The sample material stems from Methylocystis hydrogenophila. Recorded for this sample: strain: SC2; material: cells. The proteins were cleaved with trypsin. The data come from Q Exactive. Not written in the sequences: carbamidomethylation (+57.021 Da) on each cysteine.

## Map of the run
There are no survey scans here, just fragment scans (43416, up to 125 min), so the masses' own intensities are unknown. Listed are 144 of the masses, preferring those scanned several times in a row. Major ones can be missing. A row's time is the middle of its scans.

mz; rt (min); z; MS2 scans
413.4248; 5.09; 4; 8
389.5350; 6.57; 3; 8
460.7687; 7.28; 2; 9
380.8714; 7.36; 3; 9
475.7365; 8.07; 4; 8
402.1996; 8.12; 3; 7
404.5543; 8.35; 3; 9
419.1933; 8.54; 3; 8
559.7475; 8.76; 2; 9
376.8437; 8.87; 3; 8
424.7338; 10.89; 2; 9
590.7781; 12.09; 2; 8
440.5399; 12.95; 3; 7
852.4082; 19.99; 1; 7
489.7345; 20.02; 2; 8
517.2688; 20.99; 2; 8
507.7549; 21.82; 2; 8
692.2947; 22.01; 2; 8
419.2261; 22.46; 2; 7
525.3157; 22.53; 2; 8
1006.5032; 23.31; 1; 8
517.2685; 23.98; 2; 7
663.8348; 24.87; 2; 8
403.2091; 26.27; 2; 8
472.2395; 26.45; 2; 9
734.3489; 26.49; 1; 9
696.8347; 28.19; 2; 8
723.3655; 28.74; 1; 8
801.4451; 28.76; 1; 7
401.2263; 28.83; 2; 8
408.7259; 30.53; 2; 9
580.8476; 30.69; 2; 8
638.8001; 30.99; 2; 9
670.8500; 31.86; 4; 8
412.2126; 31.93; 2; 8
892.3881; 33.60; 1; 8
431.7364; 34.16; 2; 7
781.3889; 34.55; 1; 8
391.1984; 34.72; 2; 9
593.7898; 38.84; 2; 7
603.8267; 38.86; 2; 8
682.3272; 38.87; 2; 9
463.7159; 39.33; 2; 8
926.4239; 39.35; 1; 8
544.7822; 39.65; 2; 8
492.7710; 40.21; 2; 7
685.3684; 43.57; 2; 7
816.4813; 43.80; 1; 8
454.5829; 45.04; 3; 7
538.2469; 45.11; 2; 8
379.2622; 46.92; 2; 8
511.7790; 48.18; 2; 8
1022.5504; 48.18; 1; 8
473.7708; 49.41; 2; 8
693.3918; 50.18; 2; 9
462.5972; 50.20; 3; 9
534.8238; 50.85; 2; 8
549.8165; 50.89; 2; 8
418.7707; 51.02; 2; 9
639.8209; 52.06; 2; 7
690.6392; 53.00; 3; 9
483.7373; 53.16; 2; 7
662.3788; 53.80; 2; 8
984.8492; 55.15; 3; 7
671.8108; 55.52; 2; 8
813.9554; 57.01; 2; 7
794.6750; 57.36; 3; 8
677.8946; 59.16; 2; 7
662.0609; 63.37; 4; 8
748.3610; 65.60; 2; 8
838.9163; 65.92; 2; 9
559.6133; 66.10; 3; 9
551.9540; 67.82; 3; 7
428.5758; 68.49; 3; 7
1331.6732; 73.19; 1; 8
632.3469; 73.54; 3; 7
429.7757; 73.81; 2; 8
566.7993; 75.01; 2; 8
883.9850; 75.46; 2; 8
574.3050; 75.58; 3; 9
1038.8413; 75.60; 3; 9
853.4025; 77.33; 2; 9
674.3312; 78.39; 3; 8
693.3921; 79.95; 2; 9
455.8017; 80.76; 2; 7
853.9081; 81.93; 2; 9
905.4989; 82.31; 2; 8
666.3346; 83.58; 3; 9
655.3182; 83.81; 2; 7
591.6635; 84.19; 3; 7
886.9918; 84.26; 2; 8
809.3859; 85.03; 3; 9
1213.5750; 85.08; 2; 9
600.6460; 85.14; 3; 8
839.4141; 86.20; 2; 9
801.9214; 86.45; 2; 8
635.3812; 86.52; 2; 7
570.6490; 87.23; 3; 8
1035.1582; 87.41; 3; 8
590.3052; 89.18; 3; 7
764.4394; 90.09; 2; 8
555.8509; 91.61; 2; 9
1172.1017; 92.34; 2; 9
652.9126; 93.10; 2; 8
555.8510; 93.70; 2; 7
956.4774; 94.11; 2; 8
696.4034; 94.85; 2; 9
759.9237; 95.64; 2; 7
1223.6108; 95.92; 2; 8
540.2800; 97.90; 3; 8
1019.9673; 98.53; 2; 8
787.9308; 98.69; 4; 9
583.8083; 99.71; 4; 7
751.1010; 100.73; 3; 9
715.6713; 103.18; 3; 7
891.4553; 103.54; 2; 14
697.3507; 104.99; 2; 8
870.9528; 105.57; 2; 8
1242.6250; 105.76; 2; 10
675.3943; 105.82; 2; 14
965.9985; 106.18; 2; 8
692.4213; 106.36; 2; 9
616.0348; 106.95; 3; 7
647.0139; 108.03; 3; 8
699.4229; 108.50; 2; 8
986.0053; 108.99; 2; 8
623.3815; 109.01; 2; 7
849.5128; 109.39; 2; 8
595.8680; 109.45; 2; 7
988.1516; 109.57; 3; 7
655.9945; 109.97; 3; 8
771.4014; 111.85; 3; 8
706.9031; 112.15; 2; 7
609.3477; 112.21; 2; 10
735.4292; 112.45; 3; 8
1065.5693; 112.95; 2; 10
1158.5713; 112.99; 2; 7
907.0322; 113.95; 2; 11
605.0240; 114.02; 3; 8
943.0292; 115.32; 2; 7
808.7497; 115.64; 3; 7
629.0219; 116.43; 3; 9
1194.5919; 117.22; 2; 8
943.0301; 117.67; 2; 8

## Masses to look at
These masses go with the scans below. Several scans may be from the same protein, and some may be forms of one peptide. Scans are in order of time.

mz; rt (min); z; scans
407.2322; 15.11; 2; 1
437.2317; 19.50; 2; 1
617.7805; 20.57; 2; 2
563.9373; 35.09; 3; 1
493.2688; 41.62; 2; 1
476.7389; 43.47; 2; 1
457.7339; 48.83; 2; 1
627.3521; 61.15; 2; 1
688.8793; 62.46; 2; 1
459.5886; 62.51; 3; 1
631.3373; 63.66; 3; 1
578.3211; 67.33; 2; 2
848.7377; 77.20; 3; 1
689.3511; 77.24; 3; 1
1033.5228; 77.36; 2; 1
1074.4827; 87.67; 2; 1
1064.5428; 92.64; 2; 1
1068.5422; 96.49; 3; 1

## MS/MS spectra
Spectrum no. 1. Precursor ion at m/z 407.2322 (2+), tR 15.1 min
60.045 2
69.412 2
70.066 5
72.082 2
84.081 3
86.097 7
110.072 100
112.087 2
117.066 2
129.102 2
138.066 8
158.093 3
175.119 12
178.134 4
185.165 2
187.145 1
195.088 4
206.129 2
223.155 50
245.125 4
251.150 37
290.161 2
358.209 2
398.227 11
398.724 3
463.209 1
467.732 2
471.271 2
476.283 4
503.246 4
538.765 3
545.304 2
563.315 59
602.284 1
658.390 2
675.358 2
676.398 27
Candidate sequences:
  HLSTLSR [confident]
Protein: Histidinol dehydrogenase (hisD, A0ABX6ELJ6, Methylocystis rosea)
Fragment ions:
y1	175.119
y4	476.283
y5	563.315
y6	676.398
b2	251.150
y1-NH3	158.093
y2-NH3	245.125
y3-NH3	358.209
y5-H2O	545.304
y6-H2O	658.390
a2	223.155
precursor-H2O(2+)	398.227
precursor-NH3(2+)	398.724
imm. S	60.045
imm. L/I	86.097
imm. H	110.072
imm. R-NH3	112.087

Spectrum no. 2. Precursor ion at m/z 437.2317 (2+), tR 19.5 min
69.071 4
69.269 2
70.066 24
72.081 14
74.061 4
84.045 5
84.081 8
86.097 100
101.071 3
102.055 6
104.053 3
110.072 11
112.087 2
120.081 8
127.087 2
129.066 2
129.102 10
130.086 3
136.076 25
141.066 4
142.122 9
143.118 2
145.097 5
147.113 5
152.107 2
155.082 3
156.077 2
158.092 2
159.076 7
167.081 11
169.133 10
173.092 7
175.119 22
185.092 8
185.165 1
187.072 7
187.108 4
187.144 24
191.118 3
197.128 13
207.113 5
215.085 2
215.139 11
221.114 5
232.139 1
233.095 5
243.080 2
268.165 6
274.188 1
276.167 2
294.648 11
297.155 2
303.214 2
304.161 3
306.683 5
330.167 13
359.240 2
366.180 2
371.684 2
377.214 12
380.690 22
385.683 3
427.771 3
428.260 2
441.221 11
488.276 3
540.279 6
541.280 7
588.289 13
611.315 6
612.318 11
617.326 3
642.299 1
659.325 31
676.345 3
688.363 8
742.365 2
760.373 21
Candidate sequences:
  ITAFHER [confident]
Protein: a variant or close relative of Histidinol dehydrogenase (hisD, A0ABX6ELJ6, Methylocystis rosea)
Fragment ions:
y1	175.119
y2	304.161
y3	441.221
y4	588.289
y4(2+)	294.648
y5	659.325
y5(2+)	330.167
y6	760.373
y6(2+)	380.690
b2	215.139
y1-NH3	158.092
y5-NH3	642.299
y6-H2O	742.365
y6-H2O(2+)	371.684
b2-H2O	197.128
b3-H2O	268.165
a2	187.144
int. TA-CO	145.097
int. TA-H2O	155.082
int. TA	173.092
imm. T	74.061
imm. E-H2O	84.045
imm. L/I	86.097
imm. E	102.055
imm. H	110.072
imm. R-NH3	112.087
imm. F	120.081

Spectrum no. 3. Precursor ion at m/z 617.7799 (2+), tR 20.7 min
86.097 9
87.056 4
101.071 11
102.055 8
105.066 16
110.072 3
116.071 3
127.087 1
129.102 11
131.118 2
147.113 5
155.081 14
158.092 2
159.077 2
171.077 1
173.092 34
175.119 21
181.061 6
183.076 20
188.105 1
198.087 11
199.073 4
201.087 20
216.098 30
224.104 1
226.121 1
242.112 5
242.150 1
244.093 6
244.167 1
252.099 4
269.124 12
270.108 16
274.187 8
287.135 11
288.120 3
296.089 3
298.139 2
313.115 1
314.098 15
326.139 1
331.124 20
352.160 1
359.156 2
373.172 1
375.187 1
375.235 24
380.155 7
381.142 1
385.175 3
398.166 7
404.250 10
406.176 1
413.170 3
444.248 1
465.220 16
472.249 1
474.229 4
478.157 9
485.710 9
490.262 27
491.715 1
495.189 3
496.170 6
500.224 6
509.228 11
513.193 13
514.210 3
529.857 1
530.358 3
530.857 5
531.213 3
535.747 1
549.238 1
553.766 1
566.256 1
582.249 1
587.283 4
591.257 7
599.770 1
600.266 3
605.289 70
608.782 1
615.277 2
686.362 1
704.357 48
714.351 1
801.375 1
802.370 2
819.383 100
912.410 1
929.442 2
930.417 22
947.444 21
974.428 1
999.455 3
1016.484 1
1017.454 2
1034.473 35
Candidate sequences:
  EASQDVDDTVR [confident]
Protein: Histidinol dehydrogenase (hisD, A0ABX6ELJ6, Methylocystis rosea)
Fragment ions:
y1	175.119
y2	274.187
y3	375.235
y4	490.262
y5	605.289
y6	704.357
y7	819.383
y8	947.444
y8(2+)	474.229
y9	1034.473
b2	201.087
b3	288.120
y1-NH3	158.092
y4-H2O	472.249
y5-H2O	587.283
y7-H2O	801.375
y8-NH3	930.417
y8-H2O(2+)	465.220
y9-NH3	1017.454
y9-NH3(2+)	509.228
b2-H2O	183.076
b3-H2O	270.108
b4-H2O	398.166
b5-H2O	513.193
a1	102.055
a2	173.092
int. AS	159.077
int. SQ-CO	188.105
int. SQ-H2O	198.087
int. SQ	216.098
int. QD	244.093
int. ASQ-H2O	269.124
int. ASQ	287.135
int. SQD-H2O	313.115
int. SQD	331.124
imm. Q	101.071

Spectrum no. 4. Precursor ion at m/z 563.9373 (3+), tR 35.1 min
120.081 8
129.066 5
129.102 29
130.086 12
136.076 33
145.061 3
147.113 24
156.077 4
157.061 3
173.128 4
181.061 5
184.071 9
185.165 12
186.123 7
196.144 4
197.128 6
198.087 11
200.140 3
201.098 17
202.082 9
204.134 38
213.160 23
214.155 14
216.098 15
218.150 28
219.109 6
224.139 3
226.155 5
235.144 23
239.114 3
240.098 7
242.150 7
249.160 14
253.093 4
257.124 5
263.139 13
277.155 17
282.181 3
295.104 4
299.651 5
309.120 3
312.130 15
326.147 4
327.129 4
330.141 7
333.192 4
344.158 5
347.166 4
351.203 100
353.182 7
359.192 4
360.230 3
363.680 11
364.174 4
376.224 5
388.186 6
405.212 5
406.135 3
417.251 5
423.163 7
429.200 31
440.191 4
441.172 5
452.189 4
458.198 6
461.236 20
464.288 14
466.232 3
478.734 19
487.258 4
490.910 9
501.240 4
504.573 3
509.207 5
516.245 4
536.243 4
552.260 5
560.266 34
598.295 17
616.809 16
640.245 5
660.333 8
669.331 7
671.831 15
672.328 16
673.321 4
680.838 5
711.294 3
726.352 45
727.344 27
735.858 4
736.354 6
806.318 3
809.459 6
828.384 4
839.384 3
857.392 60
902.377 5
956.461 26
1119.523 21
Candidate sequences:
  GGSQQIYVMGAHGGEAK [confident]
Protein: Tol-Pal system protein TolB (tolB, A0ABX6EGM7, Methylocystis rosea)
Fragment ions:
y1	147.113
y2	218.150
y5	461.236
y6	598.295
y6(2+)	299.651
y7	669.331
y8	726.352
y8(2+)	363.680
y9	857.392
y9(2+)	429.200
y10	956.461
y10(2+)	478.734
y11	1119.523
y11(2+)	560.266
y12(2+)	616.809
y13(2+)	680.838
b3	202.082
b4	330.141
b5	458.198
y1-H2O	129.102
y1-NH3	130.086
y2-H2O	200.140
y9-H2O	839.384
y13-H2O(2+)	671.831
y13-NH3(2+)	672.328
y14-H2O(2+)	735.858
y14-NH3(2+)	736.354
b3-H2O	184.071
b4-H2O	312.130
b5-H2O	440.191
b5-NH3	441.172
int. GA	129.066
int. GS	145.061
int. SQ-H2O	198.087
int. QI-CO	214.155
int. SQ	216.098
int. YV-CO	235.144
int. QI	242.150
int. IY-CO	249.160
int. QQ	257.124
int. YV	263.139
int. IY	277.155
int. SQQ-H2O	326.147
int. SQQ	344.158
int. IYV	376.224
int. QIY	405.212
imm. Y	136.076

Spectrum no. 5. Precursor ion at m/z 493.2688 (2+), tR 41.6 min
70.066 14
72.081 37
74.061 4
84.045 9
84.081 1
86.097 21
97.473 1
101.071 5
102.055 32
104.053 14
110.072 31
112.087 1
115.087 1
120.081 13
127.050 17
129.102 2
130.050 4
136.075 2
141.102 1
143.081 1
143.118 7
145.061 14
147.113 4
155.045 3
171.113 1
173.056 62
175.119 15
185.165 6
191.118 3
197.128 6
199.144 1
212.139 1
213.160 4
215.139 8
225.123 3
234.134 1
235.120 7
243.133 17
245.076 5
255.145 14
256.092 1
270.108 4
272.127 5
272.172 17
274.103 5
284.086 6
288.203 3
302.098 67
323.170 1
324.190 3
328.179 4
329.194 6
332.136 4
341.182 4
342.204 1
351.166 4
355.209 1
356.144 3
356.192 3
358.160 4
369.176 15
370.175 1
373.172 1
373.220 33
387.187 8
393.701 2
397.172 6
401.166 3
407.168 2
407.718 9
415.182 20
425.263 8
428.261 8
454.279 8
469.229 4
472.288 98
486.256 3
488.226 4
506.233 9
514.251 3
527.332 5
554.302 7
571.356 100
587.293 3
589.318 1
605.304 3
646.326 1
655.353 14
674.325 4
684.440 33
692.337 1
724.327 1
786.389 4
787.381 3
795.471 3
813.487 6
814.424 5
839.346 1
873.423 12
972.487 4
Candidate sequences:
  GDELVVTPR [confident]
Protein: Tol-Pal system protein TolB (tolB, A0ABX6EGM7, Methylocystis rosea)
Fragment ions:
y1	175.119
y2	272.172
y3	373.220
y4	472.288
y5	571.356
y6	684.440
y7	813.487
b2	173.056
b3	302.098
b4	415.182
b5	514.251
y2-NH3	255.145
y3-H2O	355.209
y3-NH3	356.192
y4-H2O	454.279
y7-H2O	795.471
b2-H2O	155.045
b3-H2O	284.086
b4-H2O	397.172
a2	145.061
a3	274.103
a4	387.187
a5	486.256
int. LV-CO	185.165
int. VV	199.144
int. LV	213.160
int. EL-CO	215.139
int. EL-H2O	225.123
int. EL	243.133
int. DE	245.076
int. ELV-H2O	324.190
int. ELV	342.204
int. DEL	358.160
imm. P	70.066
imm. V	72.081
imm. T	74.061
imm. E-H2O	84.045
imm. L/I	86.097
imm. E	102.055
imm. R-NH3	112.087

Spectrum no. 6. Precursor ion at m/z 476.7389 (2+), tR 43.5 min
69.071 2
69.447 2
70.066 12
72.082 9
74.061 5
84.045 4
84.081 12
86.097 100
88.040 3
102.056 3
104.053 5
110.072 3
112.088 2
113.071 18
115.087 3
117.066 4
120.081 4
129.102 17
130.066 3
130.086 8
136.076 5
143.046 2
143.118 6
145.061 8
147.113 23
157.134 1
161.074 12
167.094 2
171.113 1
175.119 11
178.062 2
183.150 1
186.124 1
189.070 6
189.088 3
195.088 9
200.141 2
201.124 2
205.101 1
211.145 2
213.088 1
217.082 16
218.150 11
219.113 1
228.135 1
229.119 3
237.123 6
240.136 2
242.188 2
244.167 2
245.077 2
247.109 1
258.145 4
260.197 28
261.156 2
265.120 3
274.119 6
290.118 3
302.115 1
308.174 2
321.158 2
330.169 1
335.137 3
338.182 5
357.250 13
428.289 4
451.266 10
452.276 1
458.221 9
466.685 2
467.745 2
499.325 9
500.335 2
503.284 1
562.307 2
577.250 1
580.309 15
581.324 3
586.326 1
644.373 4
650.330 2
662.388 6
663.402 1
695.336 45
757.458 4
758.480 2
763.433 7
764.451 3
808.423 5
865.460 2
Candidate sequences:
  SGIDEIYR [confident]
Protein: Histidinol dehydrogenase (hisD, A0ABX6ELJ6, Methylocystis rosea)
Fragment ions:
y1	175.119
y2	338.182
y3	451.266
y4	580.309
y5	695.336
y6	808.423
b2	145.061
b3	258.145
y2-NH3	321.158
b3-H2O	240.136
a2	117.066
imm. E-H2O	84.045
imm. L/I	86.097
imm. D	88.040
imm. E	102.056
imm. R-NH3	112.088
imm. Y	136.076
Probable second peptide in the scan: GMTYAAPLK/2 at m/z 476.25, with y1 147.113, b2 189.070, y2 260.197, b3 290.118, y3 357.250, y4 428.289, y5 499.325, y6 662.388, y7 763.433

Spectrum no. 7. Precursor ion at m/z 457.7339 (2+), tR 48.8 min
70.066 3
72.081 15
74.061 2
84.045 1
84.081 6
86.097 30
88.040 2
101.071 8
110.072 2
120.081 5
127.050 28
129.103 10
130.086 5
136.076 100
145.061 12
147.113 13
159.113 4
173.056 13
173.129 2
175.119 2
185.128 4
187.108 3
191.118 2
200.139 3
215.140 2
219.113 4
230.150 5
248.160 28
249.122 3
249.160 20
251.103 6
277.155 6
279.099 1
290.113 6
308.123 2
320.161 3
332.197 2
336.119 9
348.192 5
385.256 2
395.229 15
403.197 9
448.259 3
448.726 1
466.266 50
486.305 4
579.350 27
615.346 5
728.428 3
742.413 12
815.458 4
Candidate sequences:
  GDYIAFTK [confident]
Protein: Tol-Pal system protein TolB (tolB, A0ABX6EGM7, Methylocystis rosea)
Fragment ions:
y1	147.113
y2	248.160
y3	395.229
y4	466.266
y5	579.350
y6	742.413
b2	173.056
b3	336.119
y1-H2O	129.103
y1-NH3	130.086
y2-H2O	230.150
y4-H2O	448.259
a2	145.061
a3	308.123
precursor-H2O(2+)	448.726
int. IA	185.128
int. AF-CO	191.118
int. AF	219.113
int. FT	249.122
int. YI-CO	249.160
int. DY-CO	251.103
int. YI	277.155
int. DY	279.099
int. AFT	320.161
int. IAF	332.197
int. YIA	348.192
imm. T	74.061
imm. K-NH3	84.081
imm. L/I	86.097
imm. D	88.040
imm. F	120.081
imm. Y	136.076

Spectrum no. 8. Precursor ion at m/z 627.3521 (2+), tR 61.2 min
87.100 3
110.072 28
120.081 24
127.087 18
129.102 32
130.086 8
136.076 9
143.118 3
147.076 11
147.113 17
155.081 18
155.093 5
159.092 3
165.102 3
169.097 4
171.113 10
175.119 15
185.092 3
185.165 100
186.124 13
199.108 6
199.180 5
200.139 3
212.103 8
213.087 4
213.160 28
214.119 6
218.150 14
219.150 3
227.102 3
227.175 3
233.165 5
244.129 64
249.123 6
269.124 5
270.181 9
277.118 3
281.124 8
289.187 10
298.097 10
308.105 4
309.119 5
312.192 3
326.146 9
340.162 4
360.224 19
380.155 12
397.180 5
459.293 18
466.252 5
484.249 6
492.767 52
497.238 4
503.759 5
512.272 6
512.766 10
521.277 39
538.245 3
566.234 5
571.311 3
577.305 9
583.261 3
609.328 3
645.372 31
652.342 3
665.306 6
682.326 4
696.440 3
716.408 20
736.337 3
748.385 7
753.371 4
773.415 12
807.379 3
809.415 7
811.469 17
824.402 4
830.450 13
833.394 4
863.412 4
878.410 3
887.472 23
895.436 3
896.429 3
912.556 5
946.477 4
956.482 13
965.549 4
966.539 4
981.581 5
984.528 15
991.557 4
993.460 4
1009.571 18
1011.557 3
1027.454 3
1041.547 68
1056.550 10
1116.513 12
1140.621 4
Candidate sequences:
  IVGPGNAWVAAAK [confident]
Protein: Histidinol dehydrogenase (hisD, A0ABX6ELJ6, Methylocystis rosea)
Fragment ions:
y1	147.113
y2	218.150
y3	289.187
y4	360.224
y5	459.293
y6	645.372
y7	716.408
y8	830.450
y9	887.472
y10	984.528
y10(2+)	492.767
y11	1041.547
y11(2+)	521.277
y12	1140.621
b2	213.160
b3	270.181
y1-H2O	129.102
y1-NH3	130.086
y2-H2O	200.139
y10-NH3(2+)	484.249
y11-NH3(2+)	512.766
a2	185.165
int. GP-CO	127.087
int. VA-CO	143.118
int. GP	155.081
int. VA	171.113
int. GPG	212.103
int. AAA	214.119
int. PGN	269.124
int. GPGN	326.146
int. PGNA	340.162
imm. W	159.092

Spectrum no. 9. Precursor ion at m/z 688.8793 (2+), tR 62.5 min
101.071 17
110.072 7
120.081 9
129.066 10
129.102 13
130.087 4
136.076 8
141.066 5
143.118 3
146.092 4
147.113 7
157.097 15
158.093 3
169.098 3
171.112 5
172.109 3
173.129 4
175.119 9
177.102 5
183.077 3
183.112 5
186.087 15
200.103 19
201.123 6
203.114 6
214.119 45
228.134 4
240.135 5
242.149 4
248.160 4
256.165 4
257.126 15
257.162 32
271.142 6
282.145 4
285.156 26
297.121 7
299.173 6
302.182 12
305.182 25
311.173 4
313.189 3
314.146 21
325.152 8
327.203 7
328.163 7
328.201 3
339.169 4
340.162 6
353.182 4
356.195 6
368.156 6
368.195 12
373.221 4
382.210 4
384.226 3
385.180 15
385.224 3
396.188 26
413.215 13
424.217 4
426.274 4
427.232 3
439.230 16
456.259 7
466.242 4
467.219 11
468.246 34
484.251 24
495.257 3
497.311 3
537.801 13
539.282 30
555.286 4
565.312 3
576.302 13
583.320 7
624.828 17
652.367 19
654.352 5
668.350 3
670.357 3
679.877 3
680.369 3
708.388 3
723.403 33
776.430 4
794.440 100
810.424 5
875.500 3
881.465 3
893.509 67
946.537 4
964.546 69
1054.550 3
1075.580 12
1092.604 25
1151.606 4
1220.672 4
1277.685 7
Candidate sequences:
  VGGAQAVAALAYGTK [confident]
Protein: Histidinol dehydrogenase (hisD, A0ABX6ELJ6, Methylocystis rosea)
Fragment ions:
y1	147.113
y2	248.160
y3	305.182
y4	468.246
y5	539.282
y6	652.367
y7	723.403
y8	794.440
y9	893.509
y10	964.546
y11	1092.604
y13	1220.672
y14	1277.685
b2	157.097
b3	214.119
b4	285.156
b5	413.215
b6	484.251
b7	583.320
b8	654.352
y1-NH3	130.087
y8-H2O	776.430
y9-H2O	875.500
y10-H2O	946.537
y11-NH3	1075.580
y11-H2O(2+)	537.801
b5-NH3	396.188
b6-H2O	466.242
b7-H2O	565.312
a2	129.102
a4	257.162
a6	456.259
precursor-H2O(2+)	679.877
precursor-NH3(2+)	680.369
int. GA	129.066
int. AV-CO	143.118
int. AV	171.112
int. AQ-CO	172.109
int. GGA	186.087
int. AQ	200.103
int. AVA	242.149
int. AAL	256.165
int. GAQ	257.126
int. AQA	271.142
int. QAV	299.173
int. AVAA	313.189
int. GGAQ	314.146
int. AALA	327.203
int. GAQA	328.163
imm. Q	101.071
imm. Y	136.076

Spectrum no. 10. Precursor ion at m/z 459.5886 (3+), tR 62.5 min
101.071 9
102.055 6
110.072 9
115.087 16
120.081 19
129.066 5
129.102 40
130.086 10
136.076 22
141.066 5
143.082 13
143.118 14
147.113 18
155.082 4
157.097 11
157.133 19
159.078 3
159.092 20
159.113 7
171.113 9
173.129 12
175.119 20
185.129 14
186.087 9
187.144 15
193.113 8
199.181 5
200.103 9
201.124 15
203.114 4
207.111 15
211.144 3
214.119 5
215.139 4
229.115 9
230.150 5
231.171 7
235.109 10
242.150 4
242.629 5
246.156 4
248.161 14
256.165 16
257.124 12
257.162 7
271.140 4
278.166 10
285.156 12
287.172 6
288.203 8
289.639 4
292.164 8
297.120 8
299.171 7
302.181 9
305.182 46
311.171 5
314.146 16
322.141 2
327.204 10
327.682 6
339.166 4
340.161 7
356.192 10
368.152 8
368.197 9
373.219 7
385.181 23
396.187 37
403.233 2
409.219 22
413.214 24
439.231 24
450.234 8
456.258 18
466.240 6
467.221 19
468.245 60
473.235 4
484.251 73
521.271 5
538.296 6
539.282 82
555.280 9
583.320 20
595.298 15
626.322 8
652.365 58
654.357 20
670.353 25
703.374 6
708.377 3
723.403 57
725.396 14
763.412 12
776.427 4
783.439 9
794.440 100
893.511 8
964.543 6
The same neutral mass as scan 9, at another charge and at about the same time. Recurring here: scan 9's y3, y4, y5, y6, y7, y8, y9 and y10.
Candidate sequences:
  VGGAQAVAALAYGTK [confident]
Protein: Histidinol dehydrogenase (hisD, A0ABX6ELJ6, Methylocystis rosea)
Fragment ions:
y1	147.113
y2	248.161
y3	305.182
y4	468.245
y5	539.282
y6	652.365
y7	723.403
y8	794.440
y9	893.511
y10	964.543
b2	157.097
b3	214.119
b4	285.156
b5	413.214
b6	484.251
b7	583.320
b8	654.357
b9	725.396
y1-NH3	130.086
y2-H2O	230.150
y3-H2O	287.172
y4-H2O	450.234
y5-H2O	521.271
y8-H2O	776.427
y11-NH3(2+)	538.296
b5-NH3	396.187
b6-H2O	466.240
b6-NH3	467.221
a2	129.102
a4	257.162
a6	456.258
int. AA-CO	115.087
int. GA	129.066
int. GT-H2O	141.066
int. AA	143.082
int. AV-CO	143.118
int. AL-CO	157.133
int. GT	159.078
int. AV	171.113
int. AL	185.129
int. GGA	186.087
int. AQ	200.103
int. AY-CO	207.111
int. AY	235.109
int. AVA	242.150
int. AAL	256.165
int. GAQ	257.124
int. AQA	271.140
int. QAV	299.171
int. GGAQ	314.146
int. YGT	322.141
int. AALA	327.204
imm. Q	101.071
imm. Y	136.076

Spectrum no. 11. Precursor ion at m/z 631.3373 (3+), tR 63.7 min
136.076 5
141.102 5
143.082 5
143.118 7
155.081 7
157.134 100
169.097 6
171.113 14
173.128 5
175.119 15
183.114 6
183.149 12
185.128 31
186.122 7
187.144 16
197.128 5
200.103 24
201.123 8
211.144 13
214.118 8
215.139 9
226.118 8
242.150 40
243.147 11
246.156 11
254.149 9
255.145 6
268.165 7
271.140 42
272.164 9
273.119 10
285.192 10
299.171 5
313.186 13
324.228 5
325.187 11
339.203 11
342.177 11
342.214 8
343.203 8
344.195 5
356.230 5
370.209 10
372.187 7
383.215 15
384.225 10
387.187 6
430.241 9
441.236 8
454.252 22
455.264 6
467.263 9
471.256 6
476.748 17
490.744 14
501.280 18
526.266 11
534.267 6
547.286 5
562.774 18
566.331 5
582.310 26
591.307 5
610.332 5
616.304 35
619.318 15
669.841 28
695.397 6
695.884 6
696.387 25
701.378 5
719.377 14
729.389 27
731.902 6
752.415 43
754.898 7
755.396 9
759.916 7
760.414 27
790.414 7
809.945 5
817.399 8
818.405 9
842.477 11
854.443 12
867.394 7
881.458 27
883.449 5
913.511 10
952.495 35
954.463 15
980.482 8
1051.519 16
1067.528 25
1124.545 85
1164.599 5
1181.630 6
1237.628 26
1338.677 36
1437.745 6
Candidate sequences:
  AIGAAAVTLGDAEGLQAHAR [confident]
Protein: a variant or close relative of Histidinol dehydrogenase (hisD, A0ABX6ELJ6, Methylocystis rosea)
Fragment ions:
y1	175.119
y2	246.156
y3	383.215
y4	454.252
y5	582.310
y6	695.397
y7	752.415
y8	881.458
y8(2+)	441.236
y9	952.495
y9(2+)	476.748
y10	1067.528
y10(2+)	534.267
y11	1124.545
y11(2+)	562.774
y12	1237.628
y12(2+)	619.318
y13	1338.677
y13(2+)	669.841
y14	1437.745
y14(2+)	719.377
y15(2+)	754.898
y16(2+)	790.414
y18(2+)	854.443
b2	185.128
b3	242.150
b4	313.186
b5	384.225
b6	455.264
a2	157.134
a4	285.192
a5	356.230
int. AA	143.082
int. IG-CO	143.118
int. IG	171.113
int. VT-CO	173.128
int. VT-H2O	183.114
int. TL-CO	187.144
int. TL-H2O	197.128
int. QA	200.103
int. VT	201.123
int. AAA	214.118
int. TL	215.139
int. GAAA	271.140
int. GLQ	299.171
int. GLQA	370.209
int. TLGD	387.187
y15(2+) M+1	755.396
Probable second peptide in the scan: ASNVGAPIILHNAMSPAAR/3 at m/z 630.67, with b3 273.119, b4 372.187, y5 501.280, y8 817.399, y9 954.463

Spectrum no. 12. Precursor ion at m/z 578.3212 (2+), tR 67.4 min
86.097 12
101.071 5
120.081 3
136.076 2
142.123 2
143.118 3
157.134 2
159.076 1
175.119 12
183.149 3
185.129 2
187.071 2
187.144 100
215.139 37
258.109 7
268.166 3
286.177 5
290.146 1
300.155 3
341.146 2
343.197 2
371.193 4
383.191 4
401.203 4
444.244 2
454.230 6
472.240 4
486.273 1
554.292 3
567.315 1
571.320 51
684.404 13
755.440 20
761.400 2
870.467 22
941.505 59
Candidate sequences:
  TLADALPLADR [confident]
Protein: Histidinol dehydrogenase (hisD, A0ABX6ELJ6, Methylocystis rosea)
Fragment ions:
y1	175.119
y2	290.146
y5	571.320
y6	684.404
y7	755.440
y8	870.467
y9	941.505
b2	215.139
b3	286.177
b4	401.203
b5	472.240
y5-NH3	554.292
b3-H2O	268.166
b4-H2O	383.191
b5-H2O	454.230
b6-H2O	567.315
a2	187.144
a5	444.244
int. LA-CO	157.134
int. AD-CO	159.076
int. LA	185.129
int. AD	187.071
int. ADA	258.109
int. LAD	300.155
int. LADA	371.193
imm. L/I	86.097

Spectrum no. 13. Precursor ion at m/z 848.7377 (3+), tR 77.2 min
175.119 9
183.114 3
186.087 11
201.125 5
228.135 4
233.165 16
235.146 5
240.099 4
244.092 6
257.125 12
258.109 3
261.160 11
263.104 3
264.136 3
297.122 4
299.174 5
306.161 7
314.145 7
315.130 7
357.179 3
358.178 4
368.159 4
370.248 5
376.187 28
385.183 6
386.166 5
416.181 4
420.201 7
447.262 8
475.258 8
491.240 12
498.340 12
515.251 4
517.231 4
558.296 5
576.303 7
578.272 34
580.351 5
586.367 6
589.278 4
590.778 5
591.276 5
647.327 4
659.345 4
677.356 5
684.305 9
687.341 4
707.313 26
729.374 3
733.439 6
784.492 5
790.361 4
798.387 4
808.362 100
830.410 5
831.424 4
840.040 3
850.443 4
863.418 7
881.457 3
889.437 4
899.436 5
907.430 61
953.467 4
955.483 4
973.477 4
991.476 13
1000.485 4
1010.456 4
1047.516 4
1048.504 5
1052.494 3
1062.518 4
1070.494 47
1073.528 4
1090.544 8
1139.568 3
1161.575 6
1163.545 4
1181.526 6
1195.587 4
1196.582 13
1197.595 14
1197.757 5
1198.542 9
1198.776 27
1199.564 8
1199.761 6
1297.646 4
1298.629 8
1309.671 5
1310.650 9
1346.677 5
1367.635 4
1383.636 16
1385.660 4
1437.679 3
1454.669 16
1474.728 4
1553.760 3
Candidate sequences:
  LFDVTTGEQVAGQQYVTEAANM[Oxidation]R [confident]
Protein: Tol-Pal system protein TolB (tolB, A0ABX6EGM7, Methylocystis rosea)
Fragment ions:
y1	175.119
y5	578.272
y6	707.313
y7	808.362
y8	907.430
y9	1070.494
y10	1198.542
y12	1383.636
y13	1454.669
b2	261.160
b3	376.187
b4	475.258
b5	576.303
b6	677.356
b8	863.418
b9	991.476
b10	1090.544
b11	1161.575
b13	1346.677
b14	1474.728
y7-H2O	790.361
y9-H2O	1052.494
y10-NH3	1181.526
y10-H2O(2+)	590.778
b3-H2O	358.178
b5-H2O	558.296
b6-H2O	659.345
b10-NH3	1073.528
a2	233.165
a4	447.262
int. VT-H2O	183.114
int. GQ	186.087
int. VT	201.125
int. QV	228.135
int. EQ-H2O	240.099
int. QQ	257.125
int. EQ	258.109
int. FD	263.104
int. GEQ-H2O	297.122
int. QVA	299.174
int. GQQ	314.145
int. GEQ	315.130
int. EQV	357.179
int. AGQQ	385.183
int. EAAN	386.166
int. TGEQ	416.181
y10-H2O(2+) M+1	591.276

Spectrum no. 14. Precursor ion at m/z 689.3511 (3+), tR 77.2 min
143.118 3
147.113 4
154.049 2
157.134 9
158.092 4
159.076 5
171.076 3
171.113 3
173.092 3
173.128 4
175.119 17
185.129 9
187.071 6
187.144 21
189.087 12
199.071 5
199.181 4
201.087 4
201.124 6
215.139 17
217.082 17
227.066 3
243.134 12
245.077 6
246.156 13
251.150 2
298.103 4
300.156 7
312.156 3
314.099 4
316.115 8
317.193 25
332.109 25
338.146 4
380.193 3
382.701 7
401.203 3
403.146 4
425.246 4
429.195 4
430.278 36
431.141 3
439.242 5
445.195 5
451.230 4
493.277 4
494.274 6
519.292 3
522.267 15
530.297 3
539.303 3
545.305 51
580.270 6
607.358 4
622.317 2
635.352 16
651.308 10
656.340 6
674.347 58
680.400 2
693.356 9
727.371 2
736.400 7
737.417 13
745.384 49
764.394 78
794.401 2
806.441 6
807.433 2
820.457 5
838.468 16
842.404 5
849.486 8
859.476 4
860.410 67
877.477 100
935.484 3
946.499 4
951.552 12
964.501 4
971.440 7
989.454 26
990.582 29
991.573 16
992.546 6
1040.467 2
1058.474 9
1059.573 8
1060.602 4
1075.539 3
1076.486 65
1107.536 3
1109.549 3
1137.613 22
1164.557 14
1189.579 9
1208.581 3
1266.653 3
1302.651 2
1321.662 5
Candidate sequences:
  IAAEHLEIISEDAEDLAAR [confident]
Protein: Histidinol dehydrogenase (hisD, A0ABX6ELJ6, Methylocystis rosea)
Fragment ions:
y1	175.119
y2	246.156
y3	317.193
y4	430.278
y5	545.305
y6	674.347
y7	745.384
y8	860.410
y9	989.454
y10	1076.486
y11	1189.579
y12	1302.651
b2	185.129
b5	522.267
b6	635.352
b7	764.394
b7(2+)	382.701
b8	877.477
b8(2+)	439.242
b10(2+)	539.303
b12	1321.662
y1-NH3	158.092
y6-H2O	656.340
y7-H2O	727.371
y8-H2O	842.404
y9-H2O	971.440
y10-H2O	1058.474
b8-H2O	859.476
b10-H2O(2+)	530.297
a2	157.134
a5	494.274
a6	607.358
a7	736.400
a8	849.486
int. DA-CO	159.076
int. AE-CO	173.092
int. IS-CO	173.128
int. DA	187.071
int. SE-CO	189.087
int. SE-H2O	199.071
int. AE	201.087
int. IS	201.124
int. LE-CO	215.139
int. SE	217.082
int. ED-H2O	227.066
int. LE	243.134
int. ED	245.077
int. HL	251.150
int. EDA-H2O	298.103
int. DLA	300.156
int. SED-H2O	314.099
int. EDA	316.115
int. SED	332.109
int. AEH	338.146
int. EHL	380.193
int. SEDA	403.146
int. AEDL	429.195
int. DAED	431.141
int. ISED	445.195
int. AEHL	451.230
int. HLEI	493.277

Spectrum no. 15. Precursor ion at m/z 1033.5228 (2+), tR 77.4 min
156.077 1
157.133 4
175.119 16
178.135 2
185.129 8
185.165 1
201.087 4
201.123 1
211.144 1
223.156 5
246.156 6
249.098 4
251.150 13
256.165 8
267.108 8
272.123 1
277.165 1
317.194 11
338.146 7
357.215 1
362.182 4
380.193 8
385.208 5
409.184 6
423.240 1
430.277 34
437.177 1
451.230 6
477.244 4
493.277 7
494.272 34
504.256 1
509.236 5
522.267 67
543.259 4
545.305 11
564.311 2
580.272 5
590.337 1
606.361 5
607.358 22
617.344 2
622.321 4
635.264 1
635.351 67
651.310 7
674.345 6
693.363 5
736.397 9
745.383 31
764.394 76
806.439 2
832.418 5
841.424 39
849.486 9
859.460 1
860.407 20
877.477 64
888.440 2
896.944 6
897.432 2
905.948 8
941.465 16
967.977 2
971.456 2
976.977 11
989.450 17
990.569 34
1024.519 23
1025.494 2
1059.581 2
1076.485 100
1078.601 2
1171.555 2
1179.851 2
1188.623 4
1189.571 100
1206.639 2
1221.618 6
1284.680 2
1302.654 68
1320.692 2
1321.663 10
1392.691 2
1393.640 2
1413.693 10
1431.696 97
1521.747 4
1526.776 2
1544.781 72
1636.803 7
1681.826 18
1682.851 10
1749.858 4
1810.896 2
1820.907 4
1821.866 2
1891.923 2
The same neutral mass as scan 14, in a different charge state and at about the same time. Shared peaks include scan 14's y5, y6, y7, y8, y9, y10, y11 and y12.
Candidate sequences:
  IAAEHLEIISEDAEDLAAR [confident]
Protein: Histidinol dehydrogenase (hisD, A0ABX6ELJ6, Methylocystis rosea)
Fragment ions:
y1	175.119
y2	246.156
y3	317.194
y4	430.277
y5	545.305
y6	674.345
y7	745.383
y8	860.407
y9	989.450
y10	1076.485
y11	1189.571
y12	1302.654
y13	1431.696
y14	1544.781
y15	1681.826
y15(2+)	841.424
y16	1810.896
y16(2+)	905.948
y17(2+)	941.465
y18(2+)	976.977
b2	185.129
b3	256.165
b4	385.208
b5	522.267
b6	635.351
b7	764.394
b8	877.477
b9	990.569
b11	1206.639
b12	1321.663
b13	1392.691
b14	1521.747
b16	1749.858
b17	1820.907
b18	1891.923
y11-H2O	1171.555
y13-H2O	1413.693
y14-H2O	1526.776
y15-H2O(2+)	832.418
y16-H2O(2+)	896.944
y16-NH3(2+)	897.432
y18-H2O(2+)	967.977
b5-H2O	504.256
b6-H2O	617.344
b8-H2O	859.460
b10-H2O	1059.581
b11-H2O	1188.623
a2	157.133
a4	357.215
a5	494.272
a6	607.358
a7	736.397
a8	849.486
precursor-H2O(2+)	1024.519
int. AE	201.087
int. IS	201.123
int. HL-CO	223.156
int. EH-H2O	249.098
int. HL	251.150
int. EH	267.108
int. AAE	272.123
int. AEH	338.146
int. EHL-H2O	362.182
int. EHL	380.193
int. AAEH	409.184
int. AEHL	451.230
int. HLEI	493.277
int. EHLE	509.236

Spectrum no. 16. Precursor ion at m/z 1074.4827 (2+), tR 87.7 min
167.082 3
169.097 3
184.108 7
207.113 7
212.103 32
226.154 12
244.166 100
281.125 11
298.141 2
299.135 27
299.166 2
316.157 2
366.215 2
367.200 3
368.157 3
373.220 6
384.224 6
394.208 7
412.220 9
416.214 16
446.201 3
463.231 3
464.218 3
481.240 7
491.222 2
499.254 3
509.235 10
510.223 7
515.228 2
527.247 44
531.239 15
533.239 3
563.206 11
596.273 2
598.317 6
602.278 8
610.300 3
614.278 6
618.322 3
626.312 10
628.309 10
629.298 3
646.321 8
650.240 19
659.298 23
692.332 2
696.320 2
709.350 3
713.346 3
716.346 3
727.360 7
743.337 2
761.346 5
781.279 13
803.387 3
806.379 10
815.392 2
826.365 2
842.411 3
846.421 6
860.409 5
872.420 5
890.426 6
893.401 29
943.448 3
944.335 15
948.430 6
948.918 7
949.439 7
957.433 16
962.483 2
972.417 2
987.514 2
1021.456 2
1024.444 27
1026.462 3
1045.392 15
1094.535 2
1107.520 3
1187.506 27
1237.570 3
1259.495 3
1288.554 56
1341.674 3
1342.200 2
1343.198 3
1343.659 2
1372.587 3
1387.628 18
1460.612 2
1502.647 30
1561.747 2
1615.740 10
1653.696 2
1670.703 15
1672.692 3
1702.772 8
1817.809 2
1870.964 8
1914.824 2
Candidate sequences:
  FSPNSLDVTYMSFGADGDPK [confident]
Protein: Tol-Pal system protein TolB (tolB, A0ABX6EGM7, Methylocystis rosea)
Fragment ions:
y2	244.166
y4	416.214
y5	531.239
y6	602.278
y7	659.298
y8	806.379
y9	893.401
y10	1024.444
y11	1187.506
y12	1288.554
y13	1387.628
y14	1502.647
y15	1615.740
y16	1702.772
y18(2+)	957.433
b4	446.201
b5	533.239
b6	646.321
b7	761.346
b8	860.409
y2-H2O	226.154
y18-H2O(2+)	948.430
y18-NH3(2+)	948.918
b5-H2O	515.228
b6-H2O	628.309
b6-NH3	629.298
b7-H2O	743.337
b8-H2O	842.411
b9-H2O	943.448
b11-H2O	1237.570
a2	207.113
a6	618.322
int. PN-CO	184.108
int. PN	212.103
int. SPN-H2O	281.125
int. SPN	299.135
int. PNSL	412.220
int. PNSLD	527.247
int. PNSLDV	626.312

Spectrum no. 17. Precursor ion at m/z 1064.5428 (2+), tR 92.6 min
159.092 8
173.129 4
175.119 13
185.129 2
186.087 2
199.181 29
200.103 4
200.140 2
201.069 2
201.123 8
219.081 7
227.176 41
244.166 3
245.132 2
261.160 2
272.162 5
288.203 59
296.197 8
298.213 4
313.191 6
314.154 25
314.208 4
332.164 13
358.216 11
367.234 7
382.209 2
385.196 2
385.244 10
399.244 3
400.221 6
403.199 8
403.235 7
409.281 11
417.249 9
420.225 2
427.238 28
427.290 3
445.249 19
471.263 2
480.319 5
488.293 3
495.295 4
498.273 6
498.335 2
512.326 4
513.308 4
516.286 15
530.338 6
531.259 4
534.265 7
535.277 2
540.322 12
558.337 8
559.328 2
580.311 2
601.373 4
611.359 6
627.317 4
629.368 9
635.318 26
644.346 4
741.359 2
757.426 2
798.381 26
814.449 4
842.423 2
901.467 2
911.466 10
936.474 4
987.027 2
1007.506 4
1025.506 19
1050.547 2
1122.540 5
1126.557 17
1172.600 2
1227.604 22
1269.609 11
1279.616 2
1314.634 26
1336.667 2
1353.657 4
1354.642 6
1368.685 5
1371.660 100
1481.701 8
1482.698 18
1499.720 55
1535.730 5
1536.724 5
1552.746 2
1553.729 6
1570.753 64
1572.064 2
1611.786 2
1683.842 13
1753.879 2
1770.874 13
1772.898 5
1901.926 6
Candidate sequences:
  IIMSLAQGSTTNLYTMDLR [confident]
Protein: Tol-Pal system protein TolB (tolB, A0ABX6EGM7, Methylocystis rosea)
Fragment ions:
y1	175.119
y2	288.203
y3	403.235
y4	534.265
y5	635.318
y6	798.381
y7	911.466
y8	1025.506
y9	1126.557
y10	1227.604
y11	1314.634
y12	1371.660
y13	1499.720
y14	1570.753
y15	1683.842
y15(2+)	842.423
y16	1770.874
y17	1901.926
b2	227.176
b3	358.216
b4	445.249
b5	558.337
b6	629.368
b7	757.426
b8	814.449
y8-H2O	1007.506
y12-H2O	1353.657
y12-NH3	1354.642
y13-H2O	1481.701
y13-NH3	1482.698
y13-H2O(2+)	741.359
y14-H2O	1552.746
y14-NH3	1553.729
b4-H2O	427.238
b5-H2O	540.322
b6-H2O	611.359
a2	199.181
a5	530.338
a6	601.373
int. SL-CO	173.129
int. LA	185.129
int. QG	186.087
int. AQ	200.103
int. MS-H2O	201.069
int. SL	201.123
int. MS	219.081
int. IM	245.132
int. SLA	272.162
int. IMS-H2O	314.154
int. IMS	332.164
int. SLAQ	400.221
int. MSLA	403.199

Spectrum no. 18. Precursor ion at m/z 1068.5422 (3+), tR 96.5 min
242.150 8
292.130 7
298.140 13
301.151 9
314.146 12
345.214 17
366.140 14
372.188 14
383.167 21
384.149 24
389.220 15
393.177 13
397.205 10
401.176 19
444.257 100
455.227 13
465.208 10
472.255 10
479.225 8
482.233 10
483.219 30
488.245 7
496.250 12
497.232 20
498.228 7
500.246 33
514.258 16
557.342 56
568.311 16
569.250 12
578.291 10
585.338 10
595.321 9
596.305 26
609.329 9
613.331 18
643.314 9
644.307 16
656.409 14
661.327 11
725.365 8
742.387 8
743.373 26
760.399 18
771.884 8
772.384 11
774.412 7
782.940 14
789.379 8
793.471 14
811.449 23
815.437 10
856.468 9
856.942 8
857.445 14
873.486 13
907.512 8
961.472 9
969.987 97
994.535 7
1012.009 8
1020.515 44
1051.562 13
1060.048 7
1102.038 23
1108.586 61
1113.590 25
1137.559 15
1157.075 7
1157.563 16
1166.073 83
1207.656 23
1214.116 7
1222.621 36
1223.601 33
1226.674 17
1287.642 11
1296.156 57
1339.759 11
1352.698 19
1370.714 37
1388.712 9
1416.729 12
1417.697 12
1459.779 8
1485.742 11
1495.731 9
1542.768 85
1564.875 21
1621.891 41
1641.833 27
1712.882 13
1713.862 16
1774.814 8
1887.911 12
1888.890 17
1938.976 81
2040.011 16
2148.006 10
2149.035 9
Candidate sequences:
  VSNAGAIFIGAYTPEAVGDYVGGSNHVLPTAR [confident]
Protein: Histidinol dehydrogenase (hisD, A0ABX6ELJ6, Methylocystis rosea)
Fragment ions:
y4	444.257
y5	557.342
y6	656.409
y7	793.471
y8	907.512
y9	994.535
y10	1051.562
y11	1108.586
y12	1207.656
y13	1370.714
y14	1485.742
y14(2+)	743.373
y15	1542.768
y15(2+)	771.884
y16	1641.833
y17	1712.882
y17(2+)	856.942
y19	1938.976
y19(2+)	969.987
y20	2040.011
y20(2+)	1020.515
y21(2+)	1102.038
y22(2+)	1137.559
y23(2+)	1166.073
y24(2+)	1222.621
y25(2+)	1296.156
y26(2+)	1352.698
y28(2+)	1416.729
b3	301.151
b4	372.188
b6	500.246
b7	613.331
b8	760.399
b9	873.486
y19-NH3(2+)	961.472
y20-NH3(2+)	1012.009
y23-H2O(2+)	1157.075
y23-NH3(2+)	1157.563
y24-NH3(2+)	1214.116
y25-NH3(2+)	1287.642
b6-H2O	482.233
b6-NH3	483.219
b7-H2O	595.321
b7-NH3	596.305
b8-H2O	742.387
b9-NH3	856.468
a6	472.255
a7	585.338
int. GAI	242.150
int. GAY	292.130
int. PEA	298.140
int. NAGA	314.146
int. GAIF	389.220
int. GAYT	393.177
y15(2+) M+1	772.384
y17(2+) M+1	857.445

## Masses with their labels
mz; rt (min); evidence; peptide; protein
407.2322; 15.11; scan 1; HLSTLSR; hisD
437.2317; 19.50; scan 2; ITAFHER; a variant or close relative of hisD
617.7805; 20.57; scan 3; EASQDVDDTVR; hisD
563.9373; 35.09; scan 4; GGSQQIYVMGAHGGEAK; tolB
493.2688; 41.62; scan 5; GDELVVTPR; tolB
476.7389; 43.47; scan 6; SGIDEIYR; hisD
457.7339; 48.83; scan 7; GDYIAFTK; tolB
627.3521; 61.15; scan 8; IVGPGNAWVAAAK; hisD
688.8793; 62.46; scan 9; VGGAQAVAALAYGTK; hisD
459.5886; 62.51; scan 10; VGGAQAVAALAYGTK; hisD
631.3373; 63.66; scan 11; AIGAAAVTLGDAEGLQAHAR; a variant or close relative of hisD
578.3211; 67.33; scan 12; TLADALPLADR; hisD
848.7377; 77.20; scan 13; LFDVTTGEQVAGQQYVTEAANM[Oxidation]R; tolB
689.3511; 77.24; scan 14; IAAEHLEIISEDAEDLAAR; hisD
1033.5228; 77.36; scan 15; IAAEHLEIISEDAEDLAAR; hisD
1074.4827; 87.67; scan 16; FSPNSLDVTYMSFGADGDPK; tolB
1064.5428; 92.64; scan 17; IIMSLAQGSTTNLYTMDLR; tolB
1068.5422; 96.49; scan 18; VSNAGAIFIGAYTPEAVGDYVGGSNHVLPTAR; hisD

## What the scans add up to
- Scans 1, 2, 3, 6, 8, 9, 10, 11, 12, 14, 15 and 18: 10 peptides of Histidinol dehydrogenase (hisD, A0ABX6ELJ6, Methylocystis rosea) or of its close relatives.
- Scans 4, 5, 7, 13, 16 and 17: 6 peptides of Tol-Pal system protein TolB (tolB, A0ABX6EGM7, Methylocystis rosea). These scans cover residues 125-147, 204-232, 265-283, 316-332 and 350-357 of its 439 residues.